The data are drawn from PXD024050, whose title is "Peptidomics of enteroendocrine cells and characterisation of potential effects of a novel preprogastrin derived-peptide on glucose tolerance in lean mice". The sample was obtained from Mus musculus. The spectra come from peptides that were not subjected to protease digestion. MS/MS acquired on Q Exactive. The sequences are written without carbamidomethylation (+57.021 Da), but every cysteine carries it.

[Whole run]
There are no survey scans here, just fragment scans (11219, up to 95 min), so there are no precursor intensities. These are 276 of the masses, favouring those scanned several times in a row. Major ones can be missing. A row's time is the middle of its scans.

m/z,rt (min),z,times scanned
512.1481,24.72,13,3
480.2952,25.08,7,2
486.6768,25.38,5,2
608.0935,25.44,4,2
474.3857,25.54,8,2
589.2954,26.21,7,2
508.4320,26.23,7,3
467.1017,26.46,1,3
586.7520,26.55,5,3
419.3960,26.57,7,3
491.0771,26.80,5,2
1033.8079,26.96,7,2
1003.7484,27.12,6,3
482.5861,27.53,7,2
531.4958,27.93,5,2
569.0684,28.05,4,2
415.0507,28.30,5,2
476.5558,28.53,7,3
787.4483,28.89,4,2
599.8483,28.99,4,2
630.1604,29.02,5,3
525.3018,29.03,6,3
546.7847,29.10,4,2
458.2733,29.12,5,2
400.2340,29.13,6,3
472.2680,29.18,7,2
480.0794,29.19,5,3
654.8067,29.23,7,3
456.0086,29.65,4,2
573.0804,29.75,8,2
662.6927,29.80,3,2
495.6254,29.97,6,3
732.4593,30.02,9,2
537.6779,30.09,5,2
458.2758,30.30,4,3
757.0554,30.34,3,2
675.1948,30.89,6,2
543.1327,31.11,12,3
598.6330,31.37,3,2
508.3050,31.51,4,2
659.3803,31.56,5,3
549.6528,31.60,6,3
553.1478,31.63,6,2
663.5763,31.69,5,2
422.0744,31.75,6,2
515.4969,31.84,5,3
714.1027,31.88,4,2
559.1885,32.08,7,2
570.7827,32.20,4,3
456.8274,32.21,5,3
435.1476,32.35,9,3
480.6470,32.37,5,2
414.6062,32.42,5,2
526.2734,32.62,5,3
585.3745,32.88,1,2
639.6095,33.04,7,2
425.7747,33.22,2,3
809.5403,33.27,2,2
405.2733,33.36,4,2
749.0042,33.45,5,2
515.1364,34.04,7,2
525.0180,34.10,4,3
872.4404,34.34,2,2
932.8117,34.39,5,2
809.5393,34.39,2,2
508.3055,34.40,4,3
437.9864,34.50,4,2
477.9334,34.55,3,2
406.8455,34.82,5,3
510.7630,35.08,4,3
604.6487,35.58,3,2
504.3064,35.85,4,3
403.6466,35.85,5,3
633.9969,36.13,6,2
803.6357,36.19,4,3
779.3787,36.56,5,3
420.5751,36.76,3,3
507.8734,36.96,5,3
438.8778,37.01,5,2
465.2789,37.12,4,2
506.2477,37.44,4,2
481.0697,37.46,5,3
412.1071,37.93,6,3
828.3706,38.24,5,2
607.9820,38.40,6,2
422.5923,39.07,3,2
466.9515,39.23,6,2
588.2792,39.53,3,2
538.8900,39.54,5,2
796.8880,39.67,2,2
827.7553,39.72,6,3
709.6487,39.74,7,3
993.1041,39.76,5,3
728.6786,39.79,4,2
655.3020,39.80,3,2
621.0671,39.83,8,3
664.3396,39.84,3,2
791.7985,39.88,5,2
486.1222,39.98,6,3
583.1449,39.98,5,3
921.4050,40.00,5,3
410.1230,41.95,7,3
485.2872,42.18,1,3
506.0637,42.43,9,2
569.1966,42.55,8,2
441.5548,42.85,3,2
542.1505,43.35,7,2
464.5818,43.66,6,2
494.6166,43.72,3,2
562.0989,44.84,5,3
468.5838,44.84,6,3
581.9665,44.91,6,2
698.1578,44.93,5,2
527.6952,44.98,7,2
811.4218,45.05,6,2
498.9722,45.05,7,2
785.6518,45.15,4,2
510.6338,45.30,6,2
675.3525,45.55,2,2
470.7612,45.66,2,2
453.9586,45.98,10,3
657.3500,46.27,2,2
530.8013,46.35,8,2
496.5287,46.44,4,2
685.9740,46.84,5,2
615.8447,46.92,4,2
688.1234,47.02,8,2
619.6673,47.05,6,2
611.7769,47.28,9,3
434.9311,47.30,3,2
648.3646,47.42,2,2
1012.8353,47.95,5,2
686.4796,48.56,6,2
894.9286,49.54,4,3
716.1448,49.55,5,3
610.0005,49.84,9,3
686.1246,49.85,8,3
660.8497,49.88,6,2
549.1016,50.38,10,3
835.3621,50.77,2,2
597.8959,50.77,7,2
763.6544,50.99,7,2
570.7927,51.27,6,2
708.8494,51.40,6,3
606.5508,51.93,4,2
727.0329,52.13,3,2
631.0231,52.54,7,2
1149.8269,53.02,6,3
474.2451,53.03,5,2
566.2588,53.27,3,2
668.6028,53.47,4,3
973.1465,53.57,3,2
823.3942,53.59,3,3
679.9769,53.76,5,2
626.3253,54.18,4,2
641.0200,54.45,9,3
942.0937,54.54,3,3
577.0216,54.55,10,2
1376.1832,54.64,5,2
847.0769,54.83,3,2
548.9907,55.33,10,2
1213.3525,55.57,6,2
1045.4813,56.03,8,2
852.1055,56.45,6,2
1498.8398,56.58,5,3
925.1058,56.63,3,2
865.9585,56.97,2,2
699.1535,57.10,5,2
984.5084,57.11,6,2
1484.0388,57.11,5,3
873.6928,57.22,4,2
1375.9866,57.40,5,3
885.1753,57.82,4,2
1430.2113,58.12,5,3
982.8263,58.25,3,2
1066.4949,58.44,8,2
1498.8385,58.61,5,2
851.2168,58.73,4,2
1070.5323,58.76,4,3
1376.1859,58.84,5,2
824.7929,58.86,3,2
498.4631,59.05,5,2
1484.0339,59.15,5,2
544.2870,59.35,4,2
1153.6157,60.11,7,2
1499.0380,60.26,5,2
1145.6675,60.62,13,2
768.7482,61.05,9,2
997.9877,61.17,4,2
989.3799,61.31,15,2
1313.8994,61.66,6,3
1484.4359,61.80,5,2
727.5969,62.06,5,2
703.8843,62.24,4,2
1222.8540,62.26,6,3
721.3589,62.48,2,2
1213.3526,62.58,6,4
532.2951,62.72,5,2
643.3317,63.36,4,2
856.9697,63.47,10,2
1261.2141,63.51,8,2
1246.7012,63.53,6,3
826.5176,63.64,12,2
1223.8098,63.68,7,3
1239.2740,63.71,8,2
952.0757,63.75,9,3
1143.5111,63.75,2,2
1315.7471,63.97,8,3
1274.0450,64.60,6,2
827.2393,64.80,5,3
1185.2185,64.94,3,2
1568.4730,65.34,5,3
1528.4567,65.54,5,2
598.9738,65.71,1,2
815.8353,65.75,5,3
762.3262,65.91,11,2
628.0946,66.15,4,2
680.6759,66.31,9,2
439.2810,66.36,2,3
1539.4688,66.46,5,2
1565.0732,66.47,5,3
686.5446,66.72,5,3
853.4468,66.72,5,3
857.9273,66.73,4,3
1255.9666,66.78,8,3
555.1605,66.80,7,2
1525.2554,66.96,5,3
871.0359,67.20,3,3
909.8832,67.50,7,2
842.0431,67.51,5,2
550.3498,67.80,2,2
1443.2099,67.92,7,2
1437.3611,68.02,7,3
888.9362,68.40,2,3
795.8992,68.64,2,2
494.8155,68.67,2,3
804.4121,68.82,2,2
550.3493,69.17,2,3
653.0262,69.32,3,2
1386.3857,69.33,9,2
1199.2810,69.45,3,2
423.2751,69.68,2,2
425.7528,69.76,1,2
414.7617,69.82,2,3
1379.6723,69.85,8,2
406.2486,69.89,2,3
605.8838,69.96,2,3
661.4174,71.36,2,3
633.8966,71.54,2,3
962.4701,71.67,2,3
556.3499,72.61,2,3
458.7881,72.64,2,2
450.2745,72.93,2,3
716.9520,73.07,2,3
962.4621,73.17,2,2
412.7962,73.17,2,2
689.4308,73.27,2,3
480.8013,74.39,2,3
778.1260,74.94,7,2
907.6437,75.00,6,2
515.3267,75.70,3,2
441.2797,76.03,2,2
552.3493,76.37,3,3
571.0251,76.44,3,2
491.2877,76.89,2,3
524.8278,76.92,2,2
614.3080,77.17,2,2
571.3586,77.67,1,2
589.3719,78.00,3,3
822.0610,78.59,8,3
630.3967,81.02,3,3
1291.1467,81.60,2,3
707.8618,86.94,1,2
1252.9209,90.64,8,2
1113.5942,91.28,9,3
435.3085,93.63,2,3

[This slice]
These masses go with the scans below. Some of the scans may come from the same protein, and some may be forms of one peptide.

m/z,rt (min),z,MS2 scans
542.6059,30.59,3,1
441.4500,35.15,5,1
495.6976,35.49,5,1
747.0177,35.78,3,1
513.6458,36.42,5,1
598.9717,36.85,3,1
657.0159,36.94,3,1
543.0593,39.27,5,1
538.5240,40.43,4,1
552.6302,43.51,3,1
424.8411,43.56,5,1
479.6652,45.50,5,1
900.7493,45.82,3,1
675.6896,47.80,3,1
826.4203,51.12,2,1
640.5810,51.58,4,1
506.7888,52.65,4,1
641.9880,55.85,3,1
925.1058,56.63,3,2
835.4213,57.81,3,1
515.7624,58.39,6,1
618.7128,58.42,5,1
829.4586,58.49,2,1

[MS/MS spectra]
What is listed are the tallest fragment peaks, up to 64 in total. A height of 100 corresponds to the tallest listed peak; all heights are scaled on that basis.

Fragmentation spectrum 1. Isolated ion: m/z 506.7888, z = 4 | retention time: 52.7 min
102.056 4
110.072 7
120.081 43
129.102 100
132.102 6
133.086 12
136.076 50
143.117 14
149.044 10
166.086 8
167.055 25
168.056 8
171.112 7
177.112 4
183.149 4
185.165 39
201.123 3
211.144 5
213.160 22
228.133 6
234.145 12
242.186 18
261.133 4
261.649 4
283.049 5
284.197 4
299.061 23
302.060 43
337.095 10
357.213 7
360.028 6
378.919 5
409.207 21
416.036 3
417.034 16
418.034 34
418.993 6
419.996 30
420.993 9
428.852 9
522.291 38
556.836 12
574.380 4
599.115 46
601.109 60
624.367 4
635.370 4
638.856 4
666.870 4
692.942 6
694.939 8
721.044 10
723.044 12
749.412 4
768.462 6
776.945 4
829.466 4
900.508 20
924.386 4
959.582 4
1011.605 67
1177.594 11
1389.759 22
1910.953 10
Marked peaks:
166.086  y1+
409.207  y3+
522.291  y4+
261.649  y4++
635.370  y5+
749.412  y7+
213.160  b2+
284.197  b3+
556.836  b11++
666.870  b13++
1389.759  b14+
185.165  a2+
228.133  internal GGL
357.213  internal LKD
120.081  imm(F)
136.076  imm(Y)
Leading candidate: IVAAKRTPFGAYGGLLKDF - 0.99
From: 3-ketoacyl-CoA thiolase, mitochondrial (Acaa2, Q8BWT1)

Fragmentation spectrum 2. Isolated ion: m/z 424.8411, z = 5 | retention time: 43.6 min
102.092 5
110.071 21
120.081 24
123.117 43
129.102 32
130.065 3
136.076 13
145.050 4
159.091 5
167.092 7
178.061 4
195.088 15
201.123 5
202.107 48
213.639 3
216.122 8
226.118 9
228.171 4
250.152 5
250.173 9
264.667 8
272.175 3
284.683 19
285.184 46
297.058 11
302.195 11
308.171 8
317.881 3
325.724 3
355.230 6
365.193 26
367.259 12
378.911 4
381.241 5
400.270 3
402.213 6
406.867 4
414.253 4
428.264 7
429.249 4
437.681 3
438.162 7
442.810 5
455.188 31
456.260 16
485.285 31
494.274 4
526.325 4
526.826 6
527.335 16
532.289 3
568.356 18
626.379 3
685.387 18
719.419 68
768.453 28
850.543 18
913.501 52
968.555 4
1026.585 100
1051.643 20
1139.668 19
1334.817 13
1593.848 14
Marked peaks:
494.274  y4+
719.419  y6+
913.501  y8+
1026.585  y9+
1139.668  y10+
1593.848  y14+
228.171  b2+
414.253  b3+
527.335  b4+
308.171  internal LGH
428.264  internal KWL
455.188  internal PQND
110.071  imm(H)
120.081  imm(F)
159.091  imm(W)
Leading candidate: VKWLPQNDLLGHPKTRAF - 0.90
From: UDP-glucuronosyltransferase 1A7 (Ugt1a7, Q6ZQM8) (or a close relative)

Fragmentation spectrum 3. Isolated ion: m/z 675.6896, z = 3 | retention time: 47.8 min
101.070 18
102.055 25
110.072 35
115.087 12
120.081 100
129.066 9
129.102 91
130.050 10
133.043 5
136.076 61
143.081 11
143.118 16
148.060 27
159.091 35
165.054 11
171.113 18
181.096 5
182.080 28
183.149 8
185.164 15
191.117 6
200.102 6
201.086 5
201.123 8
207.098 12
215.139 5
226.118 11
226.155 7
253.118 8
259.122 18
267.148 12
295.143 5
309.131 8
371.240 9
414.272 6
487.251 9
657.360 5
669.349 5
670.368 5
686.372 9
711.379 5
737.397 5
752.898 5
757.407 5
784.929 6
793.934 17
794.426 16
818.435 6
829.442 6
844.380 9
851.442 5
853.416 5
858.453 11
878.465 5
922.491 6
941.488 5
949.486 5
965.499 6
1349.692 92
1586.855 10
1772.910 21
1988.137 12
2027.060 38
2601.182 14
Marked peaks:
182.080  y1+
253.118  y2+
1586.855  b15+
793.934  b15++
922.491  b17++
784.929  b15-H2O++
878.465  b16-NH3++
102.055  imm(E)
110.072  imm(H)
136.076  imm(Y)
159.091  imm(W)
Leading candidate: HARLASLSEKPPAIDWAY - 0.60
From: ATP synthase peripheral stalk subunit d, mitochondrial (Atp5pd, Q9DCX2), if the peptide is right

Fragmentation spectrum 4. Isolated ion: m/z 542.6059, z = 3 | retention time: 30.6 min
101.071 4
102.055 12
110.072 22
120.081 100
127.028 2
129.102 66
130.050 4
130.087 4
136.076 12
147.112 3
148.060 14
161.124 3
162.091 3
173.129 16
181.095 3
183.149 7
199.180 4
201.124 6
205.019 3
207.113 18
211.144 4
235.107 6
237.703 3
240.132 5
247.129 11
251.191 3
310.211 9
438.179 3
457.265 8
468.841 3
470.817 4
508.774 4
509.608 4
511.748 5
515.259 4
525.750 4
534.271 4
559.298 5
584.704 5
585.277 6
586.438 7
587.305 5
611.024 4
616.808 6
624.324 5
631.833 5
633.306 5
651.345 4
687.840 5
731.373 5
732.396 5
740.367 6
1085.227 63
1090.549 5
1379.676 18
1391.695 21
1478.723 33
Marked peaks:
148.060  y1+
247.129  y2+
457.265  y4+
631.833  y12++
1391.695  y13+
235.107  b2+
585.277  b11++
1379.676  b13+
130.050  y1-H2O+
687.840  y13-NH3++
207.113  a2+
183.149  internal PL-CO
211.144  internal PL
310.211  internal PLV
101.071  imm(Q)
102.055  imm(E)
110.072  imm(H)
120.081  imm(F)
Leading candidate: FSEGAQANRHAPLVE - 0.90
From: Methylcrotonoyl-CoA carboxylase subunit alpha, mitochondrial (Mccc1, Q99MR8)

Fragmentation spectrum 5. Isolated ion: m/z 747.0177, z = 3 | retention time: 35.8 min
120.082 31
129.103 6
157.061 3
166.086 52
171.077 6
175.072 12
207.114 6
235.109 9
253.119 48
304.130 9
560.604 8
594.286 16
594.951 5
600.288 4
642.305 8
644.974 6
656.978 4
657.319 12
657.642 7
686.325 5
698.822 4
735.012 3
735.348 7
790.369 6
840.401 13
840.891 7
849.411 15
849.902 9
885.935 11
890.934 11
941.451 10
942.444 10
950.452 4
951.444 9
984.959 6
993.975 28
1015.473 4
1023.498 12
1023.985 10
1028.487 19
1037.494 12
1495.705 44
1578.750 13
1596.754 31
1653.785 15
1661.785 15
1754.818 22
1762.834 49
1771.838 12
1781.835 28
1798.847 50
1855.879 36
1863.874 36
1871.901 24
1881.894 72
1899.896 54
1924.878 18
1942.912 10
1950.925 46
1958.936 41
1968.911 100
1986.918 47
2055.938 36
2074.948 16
Marked peaks:
166.086  y1+
253.119  y2+
698.822  b11++
1495.705  b12+
1596.754  b13+
849.411  b14++
1798.847  b15+
1899.896  b16+
950.452  b16++
1986.918  b17+
993.975  b17++
235.109  y2-H2O+
1578.750  b13-H2O+
790.369  b13-NH3++
840.401  b14-H2O++
840.891  b14-NH3++
1781.835  b15-NH3+
1881.894  b16-H2O+
941.451  b16-H2O++
1968.911  b17-H2O+
984.959  b17-H2O++
2055.938  b18-H2O+
1028.487  b18-H2O++
1871.901  a16+
1958.936  a17+
157.061  internal SS-H2O
175.072  internal SS
120.082  imm(F)
Leading candidate: [Acetyl]-MEEQQRARSHTVTTTTSSF - 0.90
From: CKLF-like MARVEL transmembrane domain-containing protein 8 (Cmtm8, Q9CZR4)

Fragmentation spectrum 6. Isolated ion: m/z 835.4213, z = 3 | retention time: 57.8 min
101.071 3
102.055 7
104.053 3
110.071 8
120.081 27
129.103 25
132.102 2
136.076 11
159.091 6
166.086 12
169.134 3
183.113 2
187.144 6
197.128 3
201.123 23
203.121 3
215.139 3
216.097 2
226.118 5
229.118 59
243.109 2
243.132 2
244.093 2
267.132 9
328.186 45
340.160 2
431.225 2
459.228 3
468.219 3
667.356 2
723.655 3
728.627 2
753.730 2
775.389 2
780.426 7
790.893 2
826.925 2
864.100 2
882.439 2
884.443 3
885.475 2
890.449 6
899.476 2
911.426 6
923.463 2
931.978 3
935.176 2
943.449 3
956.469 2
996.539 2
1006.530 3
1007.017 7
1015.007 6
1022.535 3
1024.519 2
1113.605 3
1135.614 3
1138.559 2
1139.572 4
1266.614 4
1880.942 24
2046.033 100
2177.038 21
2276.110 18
Marked peaks:
166.086  y1+
267.132  y2+
911.426  y7+
1024.519  y8+
1266.614  y11+
2046.033  y18+
2177.038  y19+
2276.110  y20+
1138.559  y20++
229.118  b2+
328.186  b3+
459.228  b4+
1015.007  y18-NH3++
201.123  a2+
216.097  internal NE-CO
226.118  internal PQ
243.109  internal QN
244.093  internal NE
340.160  internal PQN
468.219  internal PQNQ
667.356  internal PQNQKA
101.071  imm(Q)
102.055  imm(E)
104.053  imm(M)
120.081  imm(F)
159.091  imm(W)
Leading candidate: VEVMPQNQKAIGNALKSWNETF - 0.90
From: ATP synthase peripheral stalk subunit d, mitochondrial (Atp5pd, Q9DCX2)

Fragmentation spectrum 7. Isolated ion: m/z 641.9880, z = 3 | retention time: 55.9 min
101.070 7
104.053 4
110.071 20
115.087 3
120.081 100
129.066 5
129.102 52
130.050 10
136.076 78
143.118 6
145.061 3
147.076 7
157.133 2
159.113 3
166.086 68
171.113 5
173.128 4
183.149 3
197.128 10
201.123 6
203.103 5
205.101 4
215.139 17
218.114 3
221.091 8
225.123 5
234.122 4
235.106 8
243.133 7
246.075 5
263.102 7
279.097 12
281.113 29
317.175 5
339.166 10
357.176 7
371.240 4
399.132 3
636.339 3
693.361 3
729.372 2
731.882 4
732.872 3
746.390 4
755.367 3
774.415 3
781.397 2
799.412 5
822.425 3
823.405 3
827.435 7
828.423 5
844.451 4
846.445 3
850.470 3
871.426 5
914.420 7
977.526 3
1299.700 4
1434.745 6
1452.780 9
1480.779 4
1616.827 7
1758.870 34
Marked peaks:
166.086  y1+
281.113  y2+
243.133  b2+
357.176  b3+
746.390  b6+
1480.779  b13+
822.425  b14++
1758.870  b15+
263.102  y2-H2O+
225.123  b2-H2O+
339.166  b3-H2O+
827.435  b7-H2O+
828.423  b7-NH3+
1299.700  b12-H2O+
731.882  b13-H2O++
871.426  b15-NH3++
215.139  a2+
1452.780  a13+
145.061  internal SG
173.128  internal LS-CO
201.123  internal LS
221.091  internal GY
279.097  internal YD
120.081  imm(F)
136.076  imm(Y)
Leading candidate: ELNFKNVKLSSGYYDF - 0.90
From: Dolichyl-diphosphooligosaccharide--protein glycosyltransferase subunit 2 (Rpn2, Q9DBG6)

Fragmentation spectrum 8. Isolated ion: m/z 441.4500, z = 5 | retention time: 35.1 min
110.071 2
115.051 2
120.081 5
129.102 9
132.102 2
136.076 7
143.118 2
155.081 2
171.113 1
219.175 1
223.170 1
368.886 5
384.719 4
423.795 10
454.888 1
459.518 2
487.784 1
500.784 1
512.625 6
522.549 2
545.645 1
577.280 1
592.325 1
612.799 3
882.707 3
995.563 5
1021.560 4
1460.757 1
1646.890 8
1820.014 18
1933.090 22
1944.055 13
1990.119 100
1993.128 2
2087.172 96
Marked peaks:
132.102  y1+
1820.014  y17+
1933.090  y18+
1990.119  y19+
995.563  y19++
1944.055  b19+
143.118  internal GL-CO
171.113  internal GL
136.076  imm(Y)
Leading candidate: NVGLIVYNGAMVDVGSLLQKL - 0.60
From: Cell division cycle and apoptosis regulator protein 1 (Ccar1, Q8CH18), if the peptide is right

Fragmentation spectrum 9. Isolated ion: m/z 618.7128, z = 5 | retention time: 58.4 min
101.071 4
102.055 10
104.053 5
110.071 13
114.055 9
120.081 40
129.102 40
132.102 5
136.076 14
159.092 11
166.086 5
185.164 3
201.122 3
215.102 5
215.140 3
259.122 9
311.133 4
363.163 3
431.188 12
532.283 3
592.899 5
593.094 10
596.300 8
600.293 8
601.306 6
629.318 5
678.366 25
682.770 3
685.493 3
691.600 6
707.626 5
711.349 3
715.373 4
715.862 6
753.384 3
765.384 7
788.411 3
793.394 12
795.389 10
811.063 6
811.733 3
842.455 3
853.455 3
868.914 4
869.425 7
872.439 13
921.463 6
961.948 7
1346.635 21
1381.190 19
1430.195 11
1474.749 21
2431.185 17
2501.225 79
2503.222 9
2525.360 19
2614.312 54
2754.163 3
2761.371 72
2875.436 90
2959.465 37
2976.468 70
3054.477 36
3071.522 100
Marked peaks:
166.086  y1+
678.366  y5+
793.394  y6+
600.293  y9++
1346.635  y10+
1474.749  y11+
795.389  y12++
868.914  y13++
961.948  y14++
2501.225  y19+
2614.312  y20+
2761.371  y21+
1381.190  y21++
2875.436  y22+
2976.468  y23+
114.055  b1+
215.102  b2+
872.439  b14++
2959.465  y23-NH3+
311.133  b3-H2O+
363.163  internal TNF
102.055  imm(E)
110.071  imm(H)
120.081  imm(F)
136.076  imm(Y)
159.092  imm(W)
Leading candidate: [Acetyl]-ATNFLAHEKIWFDKFKYDDAERRF - 0.99
From: Elongation factor 1-delta (Eef1d, P57776)

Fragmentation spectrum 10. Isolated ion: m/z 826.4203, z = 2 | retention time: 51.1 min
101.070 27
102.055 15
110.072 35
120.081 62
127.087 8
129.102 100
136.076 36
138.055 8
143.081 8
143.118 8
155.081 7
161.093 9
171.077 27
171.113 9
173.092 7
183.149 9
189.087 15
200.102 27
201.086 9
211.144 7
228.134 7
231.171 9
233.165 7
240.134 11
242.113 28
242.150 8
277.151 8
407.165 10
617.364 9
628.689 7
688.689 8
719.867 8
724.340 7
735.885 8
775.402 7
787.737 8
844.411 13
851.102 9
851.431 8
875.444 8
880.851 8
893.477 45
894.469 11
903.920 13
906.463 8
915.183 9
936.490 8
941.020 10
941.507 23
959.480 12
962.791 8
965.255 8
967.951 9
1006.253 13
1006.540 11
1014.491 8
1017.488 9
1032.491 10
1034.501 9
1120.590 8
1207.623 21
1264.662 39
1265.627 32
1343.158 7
Marked peaks:
231.171  y2+
617.364  y5+
893.477  y7+
1006.540  y8+
1120.590  y9+
1207.623  y10+
1264.662  y11+
189.087  b2+
171.077  b2-H2O+
242.113  b3-H2O+
161.093  a2+
101.070  imm(Q)
102.055  imm(E)
120.081  imm(F)
Leading candidate: STAQGSNIFERTEVL - 0.99
From: Syndecan-4 (Sdc4, O35988)

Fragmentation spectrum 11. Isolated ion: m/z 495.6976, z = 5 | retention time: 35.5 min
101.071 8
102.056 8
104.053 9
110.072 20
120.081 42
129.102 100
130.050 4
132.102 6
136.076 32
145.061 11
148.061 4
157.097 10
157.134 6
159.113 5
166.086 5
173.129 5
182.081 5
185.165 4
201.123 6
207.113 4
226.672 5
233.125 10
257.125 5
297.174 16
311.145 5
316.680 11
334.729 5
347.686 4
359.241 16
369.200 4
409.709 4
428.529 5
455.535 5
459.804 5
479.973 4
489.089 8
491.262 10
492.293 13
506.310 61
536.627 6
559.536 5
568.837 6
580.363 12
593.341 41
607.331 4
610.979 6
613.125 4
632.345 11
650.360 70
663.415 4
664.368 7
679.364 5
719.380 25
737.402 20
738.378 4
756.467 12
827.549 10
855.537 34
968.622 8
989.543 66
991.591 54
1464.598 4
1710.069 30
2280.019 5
Marked peaks:
359.241  y3+
506.310  y4+
593.341  y5+
297.174  y5++
650.360  y6+
737.402  y7+
369.200  y7++
989.543  y20++
756.467  b7+
855.537  b8+
968.622  b9+
663.415  b12++
632.345  y6-H2O+
316.680  y6-H2O++
719.380  y7-H2O+
827.549  a8+
492.293  parent-NH3^5
129.102  internal GV-CO
145.061  internal SG
157.097  internal GV
173.129  internal VT-CO
201.123  internal VT
101.071  imm(Q)
120.081  imm(F)
Leading candidate: KRLVTTGVLKQTKGVGASGSFRLA - 0.90
From: Histone H1.0 (H1-0, P10922)

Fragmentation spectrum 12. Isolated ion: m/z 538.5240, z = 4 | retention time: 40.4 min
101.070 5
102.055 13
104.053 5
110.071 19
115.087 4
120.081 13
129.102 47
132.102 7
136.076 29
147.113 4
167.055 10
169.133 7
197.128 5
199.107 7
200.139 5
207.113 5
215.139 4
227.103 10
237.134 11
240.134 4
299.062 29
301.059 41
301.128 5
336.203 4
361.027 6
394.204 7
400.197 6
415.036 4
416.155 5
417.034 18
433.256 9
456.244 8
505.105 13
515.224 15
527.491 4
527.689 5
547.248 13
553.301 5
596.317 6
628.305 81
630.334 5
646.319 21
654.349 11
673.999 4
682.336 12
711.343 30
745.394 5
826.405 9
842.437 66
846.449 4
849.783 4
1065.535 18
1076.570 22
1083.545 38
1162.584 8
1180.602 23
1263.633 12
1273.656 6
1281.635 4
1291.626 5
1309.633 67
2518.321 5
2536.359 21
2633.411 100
Marked peaks:
132.102  y1+
547.248  y4+
646.319  y5+
745.394  y6+
842.437  y7+
628.305  b6+
826.405  b8+
1083.545  b10+
1180.602  b11+
394.204  b11+++
1309.633  b12+
673.999  b18+++
1065.535  b10-H2O+
1162.584  b11-H2O+
1291.626  b12-H2O+
215.139  a2+
1281.635  a12+
169.133  internal PV-CO
197.128  internal PV
199.107  internal PT
227.103  internal EP
237.134  internal VH
301.128  internal HY
336.203  internal VVH
400.197  internal VHY
416.155  internal HYD
433.256  internal PVVH
456.244  internal PTKE
515.224  internal VHYD
553.301  internal PTKEP
596.317  internal PVVHY
682.336  internal PTKEPE
711.343  internal PVVHYD
102.055  imm(E)
110.071  imm(H)
136.076  imm(Y)
Leading candidate: LERGGDPTKEPEPVVHYDI - 0.99
From: NADH dehydrogenase [ubiquinone] 1 beta subcomplex subunit 8, mitochondrial (Ndufb8, Q9D6J5)

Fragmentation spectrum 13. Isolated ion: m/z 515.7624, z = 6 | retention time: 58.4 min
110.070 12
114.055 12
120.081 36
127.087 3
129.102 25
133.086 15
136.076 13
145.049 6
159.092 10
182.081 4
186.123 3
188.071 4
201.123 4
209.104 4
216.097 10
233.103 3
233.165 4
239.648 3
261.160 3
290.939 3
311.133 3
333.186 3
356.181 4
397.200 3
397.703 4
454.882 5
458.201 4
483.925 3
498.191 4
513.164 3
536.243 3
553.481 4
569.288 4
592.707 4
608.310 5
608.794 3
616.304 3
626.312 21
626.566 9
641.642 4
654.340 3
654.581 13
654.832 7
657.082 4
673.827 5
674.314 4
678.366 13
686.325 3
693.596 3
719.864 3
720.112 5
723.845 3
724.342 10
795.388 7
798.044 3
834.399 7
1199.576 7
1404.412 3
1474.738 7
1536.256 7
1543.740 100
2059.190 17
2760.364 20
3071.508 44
Same neutral mass as scan 9, in a different charge state and at about the same time. The peaks in common include scan 9's b1+, y5+, y11+ and y12++.
Marked peaks:
239.648  y3++
678.366  y5+
397.200  y6++
536.243  y8++
1199.576  y9+
673.827  y10++
1474.738  y11+
795.388  y12++
641.642  y14+++
114.055  b1+
311.133  b3-H2O+
458.201  b4-H2O+
110.070  imm(H)
120.081  imm(F)
136.076  imm(Y)
159.092  imm(W)
Leading candidate: [Acetyl]-ATNFLAHEKIWFDKFKYDDAERRF - 0.90
From: Elongation factor 1-delta (Eef1d, P57776)

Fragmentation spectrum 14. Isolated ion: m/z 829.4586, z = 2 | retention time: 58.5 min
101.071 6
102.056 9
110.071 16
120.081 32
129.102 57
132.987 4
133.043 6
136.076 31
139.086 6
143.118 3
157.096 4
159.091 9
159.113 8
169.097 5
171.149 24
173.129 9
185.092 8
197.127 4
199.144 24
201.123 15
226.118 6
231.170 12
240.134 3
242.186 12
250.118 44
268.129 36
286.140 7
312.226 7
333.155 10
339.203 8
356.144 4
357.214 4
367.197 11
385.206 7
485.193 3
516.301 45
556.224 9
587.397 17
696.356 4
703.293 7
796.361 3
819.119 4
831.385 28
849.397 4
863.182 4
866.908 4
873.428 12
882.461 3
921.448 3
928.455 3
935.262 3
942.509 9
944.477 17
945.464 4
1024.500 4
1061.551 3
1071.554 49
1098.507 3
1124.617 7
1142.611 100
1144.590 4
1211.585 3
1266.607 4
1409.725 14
Marked peaks:
231.170  y2+
516.301  y5+
199.144  b2+
312.226  b3+
587.397  b5+
1071.554  b9+
1142.611  b10+
1124.617  b10-H2O+
1409.725  b13-H2O+
171.149  a2+
268.129  internal PST-H2O
286.140  internal PST
356.144  internal PEE
385.206  internal PSTV
556.224  internal PEEEA
102.056  imm(E)
120.081  imm(F)
Leading candidate: VVIKFPEEEAPSTVL - 0.90
From: Dolichyl-diphosphooligosaccharide--protein glycosyltransferase subunit 2 (Rpn2, Q9DBG6)

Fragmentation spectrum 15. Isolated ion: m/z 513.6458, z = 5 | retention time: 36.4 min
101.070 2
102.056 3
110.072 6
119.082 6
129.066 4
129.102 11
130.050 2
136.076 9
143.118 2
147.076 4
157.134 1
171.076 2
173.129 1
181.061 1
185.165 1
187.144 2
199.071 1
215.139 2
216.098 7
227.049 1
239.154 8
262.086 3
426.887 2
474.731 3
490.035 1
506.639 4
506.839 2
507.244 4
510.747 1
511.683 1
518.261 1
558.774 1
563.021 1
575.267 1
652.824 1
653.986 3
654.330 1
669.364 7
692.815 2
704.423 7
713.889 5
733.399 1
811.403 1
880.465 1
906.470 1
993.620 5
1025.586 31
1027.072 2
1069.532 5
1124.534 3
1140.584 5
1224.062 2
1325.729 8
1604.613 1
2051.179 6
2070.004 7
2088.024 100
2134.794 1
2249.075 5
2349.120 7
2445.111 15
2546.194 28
Marked peaks:
704.423  y6+
906.470  y8+
1069.532  y9+
1140.584  y10+
2088.024  y18+
1124.534  y19++
2349.120  y20+
216.098  b2+
129.102  y1-H2O+
2070.004  y18-H2O+
2445.111  y21-H2O+
199.071  b2-NH3+
262.086  internal TC
102.056  imm(E)
110.072  imm(H)
136.076  imm(Y)
Leading candidate: TNTCPADREIEHAYSDAAKRMK - 0.90
From: Chloride intracellular channel protein 6 (Clic6, Q8BHB9)

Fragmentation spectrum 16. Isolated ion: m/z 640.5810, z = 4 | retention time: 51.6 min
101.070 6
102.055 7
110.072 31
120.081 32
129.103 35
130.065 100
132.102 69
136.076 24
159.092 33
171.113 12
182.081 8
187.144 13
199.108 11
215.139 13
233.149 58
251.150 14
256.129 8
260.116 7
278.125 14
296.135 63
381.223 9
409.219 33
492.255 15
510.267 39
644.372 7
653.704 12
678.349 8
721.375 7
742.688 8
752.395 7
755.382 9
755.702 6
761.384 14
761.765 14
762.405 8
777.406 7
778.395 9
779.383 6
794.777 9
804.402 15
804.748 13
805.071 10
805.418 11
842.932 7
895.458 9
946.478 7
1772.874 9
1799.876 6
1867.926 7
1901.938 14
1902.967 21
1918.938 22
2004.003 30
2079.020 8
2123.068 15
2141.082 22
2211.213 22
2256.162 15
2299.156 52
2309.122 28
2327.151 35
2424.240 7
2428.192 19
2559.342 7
Marked peaks:
132.102  y1+
233.149  y2+
755.382  y20+++
296.135  b3+
409.219  b4+
510.267  b5+
678.349  b7+
778.395  b14++
2141.082  b20+
2327.151  b21+
2428.192  b22+
215.139  y2-H2O+
278.125  b3-H2O+
492.255  b5-H2O+
1867.926  b17-H2O+
2123.068  b20-H2O+
2309.122  b21-H2O+
381.223  a4+
2299.156  a21+
171.113  internal AV
199.108  internal TP
251.150  internal HL
256.129  internal PTG
110.072  imm(H)
136.076  imm(Y)
159.092  imm(W)
Leading candidate: ASHLTPAVYARLCDKTTPTGWTL - 0.90
From: Creatine kinase U-type, mitochondrial (Ckmt1, P30275)

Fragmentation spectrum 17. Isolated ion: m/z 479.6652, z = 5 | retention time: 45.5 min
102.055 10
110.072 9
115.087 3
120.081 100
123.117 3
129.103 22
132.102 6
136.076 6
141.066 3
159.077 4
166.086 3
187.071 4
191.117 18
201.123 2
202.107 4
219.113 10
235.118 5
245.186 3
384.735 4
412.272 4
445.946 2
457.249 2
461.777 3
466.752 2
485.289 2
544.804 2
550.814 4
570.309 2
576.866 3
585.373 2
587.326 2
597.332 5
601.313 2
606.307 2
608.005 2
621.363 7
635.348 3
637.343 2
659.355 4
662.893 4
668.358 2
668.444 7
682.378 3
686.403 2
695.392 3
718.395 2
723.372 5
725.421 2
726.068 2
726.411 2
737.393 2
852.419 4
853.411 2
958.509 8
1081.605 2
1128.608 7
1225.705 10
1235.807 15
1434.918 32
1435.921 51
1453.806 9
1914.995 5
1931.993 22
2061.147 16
Marked peaks:
132.102  y1+
245.186  y2+
1225.705  y11+
662.893  y12++
1453.806  y13+
2061.147  y19+
726.068  y20+++
219.113  b2+
958.509  b18++
718.395  y13-H2O++
191.117  a2+
102.055  imm(E)
110.072  imm(H)
120.081  imm(F)
Leading candidate: FADGPRPTVEVNGKKFTAPHIL - 0.90
From: Glutathione reductase, mitochondrial (Gsr, P47791)

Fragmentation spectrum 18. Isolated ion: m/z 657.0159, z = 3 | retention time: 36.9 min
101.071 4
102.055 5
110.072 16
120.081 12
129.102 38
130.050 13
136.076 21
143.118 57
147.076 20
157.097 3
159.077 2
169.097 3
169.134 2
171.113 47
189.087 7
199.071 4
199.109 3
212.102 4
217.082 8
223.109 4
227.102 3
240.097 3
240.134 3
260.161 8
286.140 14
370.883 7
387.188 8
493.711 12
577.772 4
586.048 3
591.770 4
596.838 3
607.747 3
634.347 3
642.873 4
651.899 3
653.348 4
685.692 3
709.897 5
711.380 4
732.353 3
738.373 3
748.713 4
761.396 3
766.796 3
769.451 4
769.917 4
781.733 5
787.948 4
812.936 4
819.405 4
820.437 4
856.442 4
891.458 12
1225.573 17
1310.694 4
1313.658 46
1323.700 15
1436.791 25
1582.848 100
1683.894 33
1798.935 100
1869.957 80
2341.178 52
Marked peaks:
147.076  y1+
260.161  y2+
732.353  y6+
1582.848  y13+
1683.894  y14+
1798.935  y15+
1869.957  y16+
171.113  b2+
286.140  b3+
387.188  b4+
130.050  y1-NH3+
891.458  y15-NH3++
143.118  a2+
189.087  internal DT-CO
199.071  internal DT-H2O
199.109  internal TP
217.082  internal DT
227.102  internal PE
101.071  imm(Q)
102.055  imm(E)
Leading candidate: VADTPENLRLKQQSELQ - 0.90
From: LIM and SH3 domain protein 1 (Lasp1, Q61792) (or a close relative)

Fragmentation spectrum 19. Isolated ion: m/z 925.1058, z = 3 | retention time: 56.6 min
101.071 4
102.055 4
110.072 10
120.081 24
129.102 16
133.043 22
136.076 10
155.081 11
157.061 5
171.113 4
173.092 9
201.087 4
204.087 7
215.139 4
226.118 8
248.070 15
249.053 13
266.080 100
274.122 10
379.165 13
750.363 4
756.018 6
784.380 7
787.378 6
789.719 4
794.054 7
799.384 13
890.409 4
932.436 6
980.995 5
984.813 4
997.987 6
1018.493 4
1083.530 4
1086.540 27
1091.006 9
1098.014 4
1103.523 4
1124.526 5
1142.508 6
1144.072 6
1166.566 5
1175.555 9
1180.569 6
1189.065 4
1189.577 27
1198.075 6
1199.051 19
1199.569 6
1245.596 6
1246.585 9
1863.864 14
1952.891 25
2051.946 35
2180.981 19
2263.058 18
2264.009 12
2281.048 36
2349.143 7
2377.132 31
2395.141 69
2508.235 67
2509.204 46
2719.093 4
Marked peaks:
266.080  y2+
379.165  y3+
201.087  b2+
1952.891  b16+
2051.946  b17+
2180.981  b18+
1091.006  b18++
2395.141  b20+
1198.075  b20++
2508.235  b21+
248.070  y2-H2O+
1863.864  b15-H2O+
932.436  b15-H2O++
2377.132  b20-H2O+
1189.065  b20-H2O++
1189.577  b20-NH3++
1245.596  b21-H2O++
102.055  a1+
173.092  a2+
171.113  internal AV
215.139  internal TI
274.122  internal IC
110.072  imm(H)
120.081  imm(F)
133.043  imm(C(cam))
Leading candidate: EASNCFTIRHFENKFAVETLICS - 0.90
From: Integral membrane protein 2B (Itm2b, O89051)

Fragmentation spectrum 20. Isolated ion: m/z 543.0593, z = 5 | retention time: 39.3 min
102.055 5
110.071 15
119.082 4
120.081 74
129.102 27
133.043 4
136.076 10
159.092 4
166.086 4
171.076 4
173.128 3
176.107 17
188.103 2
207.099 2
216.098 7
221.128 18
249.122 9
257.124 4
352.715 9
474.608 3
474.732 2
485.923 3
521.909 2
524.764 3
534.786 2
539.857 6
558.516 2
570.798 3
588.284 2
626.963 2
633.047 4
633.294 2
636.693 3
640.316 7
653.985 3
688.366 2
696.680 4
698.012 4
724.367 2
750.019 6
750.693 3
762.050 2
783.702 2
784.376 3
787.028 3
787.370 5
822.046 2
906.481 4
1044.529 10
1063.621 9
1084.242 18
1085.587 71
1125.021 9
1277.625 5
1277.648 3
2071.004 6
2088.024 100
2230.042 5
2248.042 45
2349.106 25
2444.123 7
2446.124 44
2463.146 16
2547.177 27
Compared with scan 15, this peptide measures about 147.07 Da heavier. The peaks in common include that scan's y8+, y18+ and y20+.
Marked peaks:
352.715  y6++
906.481  y8+
570.798  y10++
1277.648  y11+
2088.024  y18+
1044.529  y18++
696.680  y18+++
2248.042  y19+
750.019  y19+++
2349.106  y20+
783.702  y20+++
2463.146  y21+
249.122  b2+
129.102  y1-H2O+
2071.004  y18-NH3+
2230.042  y19-H2O+
2446.124  y21-NH3+
2547.177  b22-H2O+
221.128  a2+
188.103  internal TN-CO
216.098  internal TN
102.055  imm(E)
110.071  imm(H)
120.081  imm(F)
133.043  imm(C(cam))
136.076  imm(Y)
Leading candidate: FTNTCPADREIEHAYSDAAKRMK - 0.90
From: Chloride intracellular channel protein 6 (Clic6, Q8BHB9)

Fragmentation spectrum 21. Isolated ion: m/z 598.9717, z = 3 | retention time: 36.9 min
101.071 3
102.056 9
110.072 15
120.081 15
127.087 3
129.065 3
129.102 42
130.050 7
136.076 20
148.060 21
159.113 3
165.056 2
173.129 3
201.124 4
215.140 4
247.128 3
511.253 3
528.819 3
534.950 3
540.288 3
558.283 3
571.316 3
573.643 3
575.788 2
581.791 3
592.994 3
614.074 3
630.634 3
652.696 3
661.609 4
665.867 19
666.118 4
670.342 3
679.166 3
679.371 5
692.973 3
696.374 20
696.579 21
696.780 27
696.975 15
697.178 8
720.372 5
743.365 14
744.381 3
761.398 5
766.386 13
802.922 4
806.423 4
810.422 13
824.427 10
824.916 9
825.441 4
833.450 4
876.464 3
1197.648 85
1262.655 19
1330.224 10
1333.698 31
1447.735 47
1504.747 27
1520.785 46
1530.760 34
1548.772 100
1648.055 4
Marked peaks:
148.060  y1+
247.128  y2+
571.316  b5+
743.365  b7+
1262.655  b11+
1333.698  b12+
1447.735  b13+
1548.772  b14+
824.427  b15++
130.050  y1-H2O+
1530.760  b14-H2O+
766.386  b14-NH3++
159.113  a2+
1520.785  a14+
102.056  imm(E)
136.076  imm(Y)
Leading candidate: SVRVEGDSRYIANTVE - 0.90
From: Dolichyl-diphosphooligosaccharide--protein glycosyltransferase subunit 2 (Rpn2, Q9DBG6)

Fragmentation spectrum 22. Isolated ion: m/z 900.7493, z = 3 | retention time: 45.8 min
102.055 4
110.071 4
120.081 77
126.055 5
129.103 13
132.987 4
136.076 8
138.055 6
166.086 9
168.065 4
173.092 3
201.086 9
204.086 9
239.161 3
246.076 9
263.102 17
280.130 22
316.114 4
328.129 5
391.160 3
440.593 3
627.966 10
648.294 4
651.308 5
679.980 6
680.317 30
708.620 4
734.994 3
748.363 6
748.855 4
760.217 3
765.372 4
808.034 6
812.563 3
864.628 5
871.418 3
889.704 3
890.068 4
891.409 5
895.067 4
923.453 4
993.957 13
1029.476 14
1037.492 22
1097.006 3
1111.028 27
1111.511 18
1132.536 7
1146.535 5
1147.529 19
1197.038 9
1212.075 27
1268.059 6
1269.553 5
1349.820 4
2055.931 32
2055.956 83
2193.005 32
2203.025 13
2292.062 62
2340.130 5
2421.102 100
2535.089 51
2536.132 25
Marked peaks:
166.086  y1+
280.130  y2+
648.294  b10++
748.363  b12++
993.957  b17++
1037.492  b18++
1111.028  b19++
2292.062  b20+
1146.535  b20++
2421.102  b21+
1268.059  b22++
263.102  y2-NH3+
391.160  y3-H2O+
891.409  b15-NH3++
2055.956  b18-H2O+
2203.025  b19-H2O+
895.067  parent-NH3+++
173.092  internal AE-CO
201.086  internal AE
102.055  imm(E)
110.071  imm(H)
120.081  imm(F)
Leading candidate: [Acetyl]-MEEQQRARSHTVTTTTSSFAENF - 0.90
From: CKLF-like MARVEL transmembrane domain-containing protein 8 (Cmtm8, Q9CZR4)

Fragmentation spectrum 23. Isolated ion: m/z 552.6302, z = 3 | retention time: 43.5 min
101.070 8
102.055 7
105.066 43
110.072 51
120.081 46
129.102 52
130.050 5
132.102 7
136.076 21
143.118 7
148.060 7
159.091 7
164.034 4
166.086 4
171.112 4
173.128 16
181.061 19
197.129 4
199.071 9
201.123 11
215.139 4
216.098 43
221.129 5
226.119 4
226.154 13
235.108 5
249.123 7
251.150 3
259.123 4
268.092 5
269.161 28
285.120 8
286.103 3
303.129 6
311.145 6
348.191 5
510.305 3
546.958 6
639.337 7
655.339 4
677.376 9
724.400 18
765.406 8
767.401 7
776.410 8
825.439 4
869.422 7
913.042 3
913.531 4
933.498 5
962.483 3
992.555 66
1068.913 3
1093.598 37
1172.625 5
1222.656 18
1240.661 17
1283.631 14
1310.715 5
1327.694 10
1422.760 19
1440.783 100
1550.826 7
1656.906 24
Marked peaks:
132.102  y1+
269.161  y2+
510.305  y4+
639.337  y5+
767.401  y6+
992.555  y8+
1093.598  y9+
1240.661  y10+
677.376  y11++
1440.783  y12+
216.098  b2+
303.129  b3+
251.150  y2-H2O+
1222.656  y10-H2O+
1422.760  y12-H2O+
1550.826  y13-H2O+
776.410  y13-NH3++
199.071  b2-NH3+
285.120  b3-H2O+
286.103  b3-NH3+
546.958  parent-NH3+++
173.128  internal SL-CO
201.123  internal SL
221.129  internal FT-CO
226.154  internal PK
249.123  internal FT
348.191  internal SLF
724.400  internal PKQEIQ
101.070  imm(Q)
102.055  imm(E)
110.072  imm(H)
120.081  imm(F)
Leading candidate: SQSLFTPKQEIQHL - 0.99
From: Dolichyl-diphosphooligosaccharide--protein glycosyltransferase subunit 2 (Rpn2, Q9DBG6)

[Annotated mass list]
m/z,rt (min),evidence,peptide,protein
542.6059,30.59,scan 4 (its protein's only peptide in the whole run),FSEGAQANRHAPLVE,Mccc1 (rests on one peptide)
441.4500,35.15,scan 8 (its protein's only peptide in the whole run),NVGLIVYNGAMVDVGSLLQKL (uncertain),"Ccar1, if the peptide is right (rests on one peptide)"
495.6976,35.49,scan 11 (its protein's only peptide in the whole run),KRLVTTGVLKQTKGVGASGSFRLA,H1-0 (rests on one peptide)
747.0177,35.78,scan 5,[Acetyl]-MEEQQRARSHTVTTTTSSF,Cmtm8
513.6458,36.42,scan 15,TNTCPADREIEHAYSDAAKRMK,Clic6
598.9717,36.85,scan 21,SVRVEGDSRYIANTVE,Rpn2
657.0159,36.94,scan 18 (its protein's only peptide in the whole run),VADTPENLRLKQQSELQ,Lasp1 (or a close relative) (rests on one peptide)
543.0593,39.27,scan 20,FTNTCPADREIEHAYSDAAKRMK,Clic6
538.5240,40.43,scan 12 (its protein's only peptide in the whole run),LERGGDPTKEPEPVVHYDI,Ndufb8 (rests on one peptide)
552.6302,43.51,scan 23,SQSLFTPKQEIQHL,Rpn2
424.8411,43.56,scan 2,VKWLPQNDLLGHPKTRAF,Ugt1a7 (or a close relative)
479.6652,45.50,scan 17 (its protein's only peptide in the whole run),FADGPRPTVEVNGKKFTAPHIL,Gsr (rests on one peptide)
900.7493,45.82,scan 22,[Acetyl]-MEEQQRARSHTVTTTTSSFAENF,Cmtm8
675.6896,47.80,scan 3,HARLASLSEKPPAIDWAY (uncertain),"Atp5pd, if the peptide is right"
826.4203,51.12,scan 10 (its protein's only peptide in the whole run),STAQGSNIFERTEVL,Sdc4 (rests on one peptide)
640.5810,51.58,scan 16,ASHLTPAVYARLCDKTTPTGWTL,Ckmt1
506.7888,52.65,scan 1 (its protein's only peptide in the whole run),IVAAKRTPFGAYGGLLKDF,Acaa2 (rests on one peptide)
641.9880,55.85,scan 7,ELNFKNVKLSSGYYDF,Rpn2
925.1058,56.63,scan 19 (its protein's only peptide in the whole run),EASNCFTIRHFENKFAVETLICS,Itm2b (rests on one peptide)
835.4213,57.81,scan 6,VEVMPQNQKAIGNALKSWNETF,Atp5pd
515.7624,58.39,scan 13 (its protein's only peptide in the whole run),[Acetyl]-ATNFLAHEKIWFDKFKYDDAERRF,Eef1d (rests on one peptide)
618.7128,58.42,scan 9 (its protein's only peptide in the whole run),[Acetyl]-ATNFLAHEKIWFDKFKYDDAERRF,Eef1d (rests on one peptide)
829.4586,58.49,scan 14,VVIKFPEEEAPSTVL,Rpn2

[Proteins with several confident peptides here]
- Scans 5 and 22: 2 peptides of CKLF-like MARVEL transmembrane domain-containing protein 8 (Cmtm8, Q9CZR4). These scans cover residues 1-23 of its 173 residues.
- Scans 7, 14, 21 and 23: 4 peptides of Dolichyl-diphosphooligosaccharide--protein glycosyltransferase subunit 2 (Rpn2, Q9DBG6). These scans cover residues 333-364 and 501-529 of its 631 residues.
- Scans 15 and 20: 2 peptides of Chloride intracellular channel protein 6 (Clic6, Q8BHB9). These scans cover residues 574-596 of its 596 residues.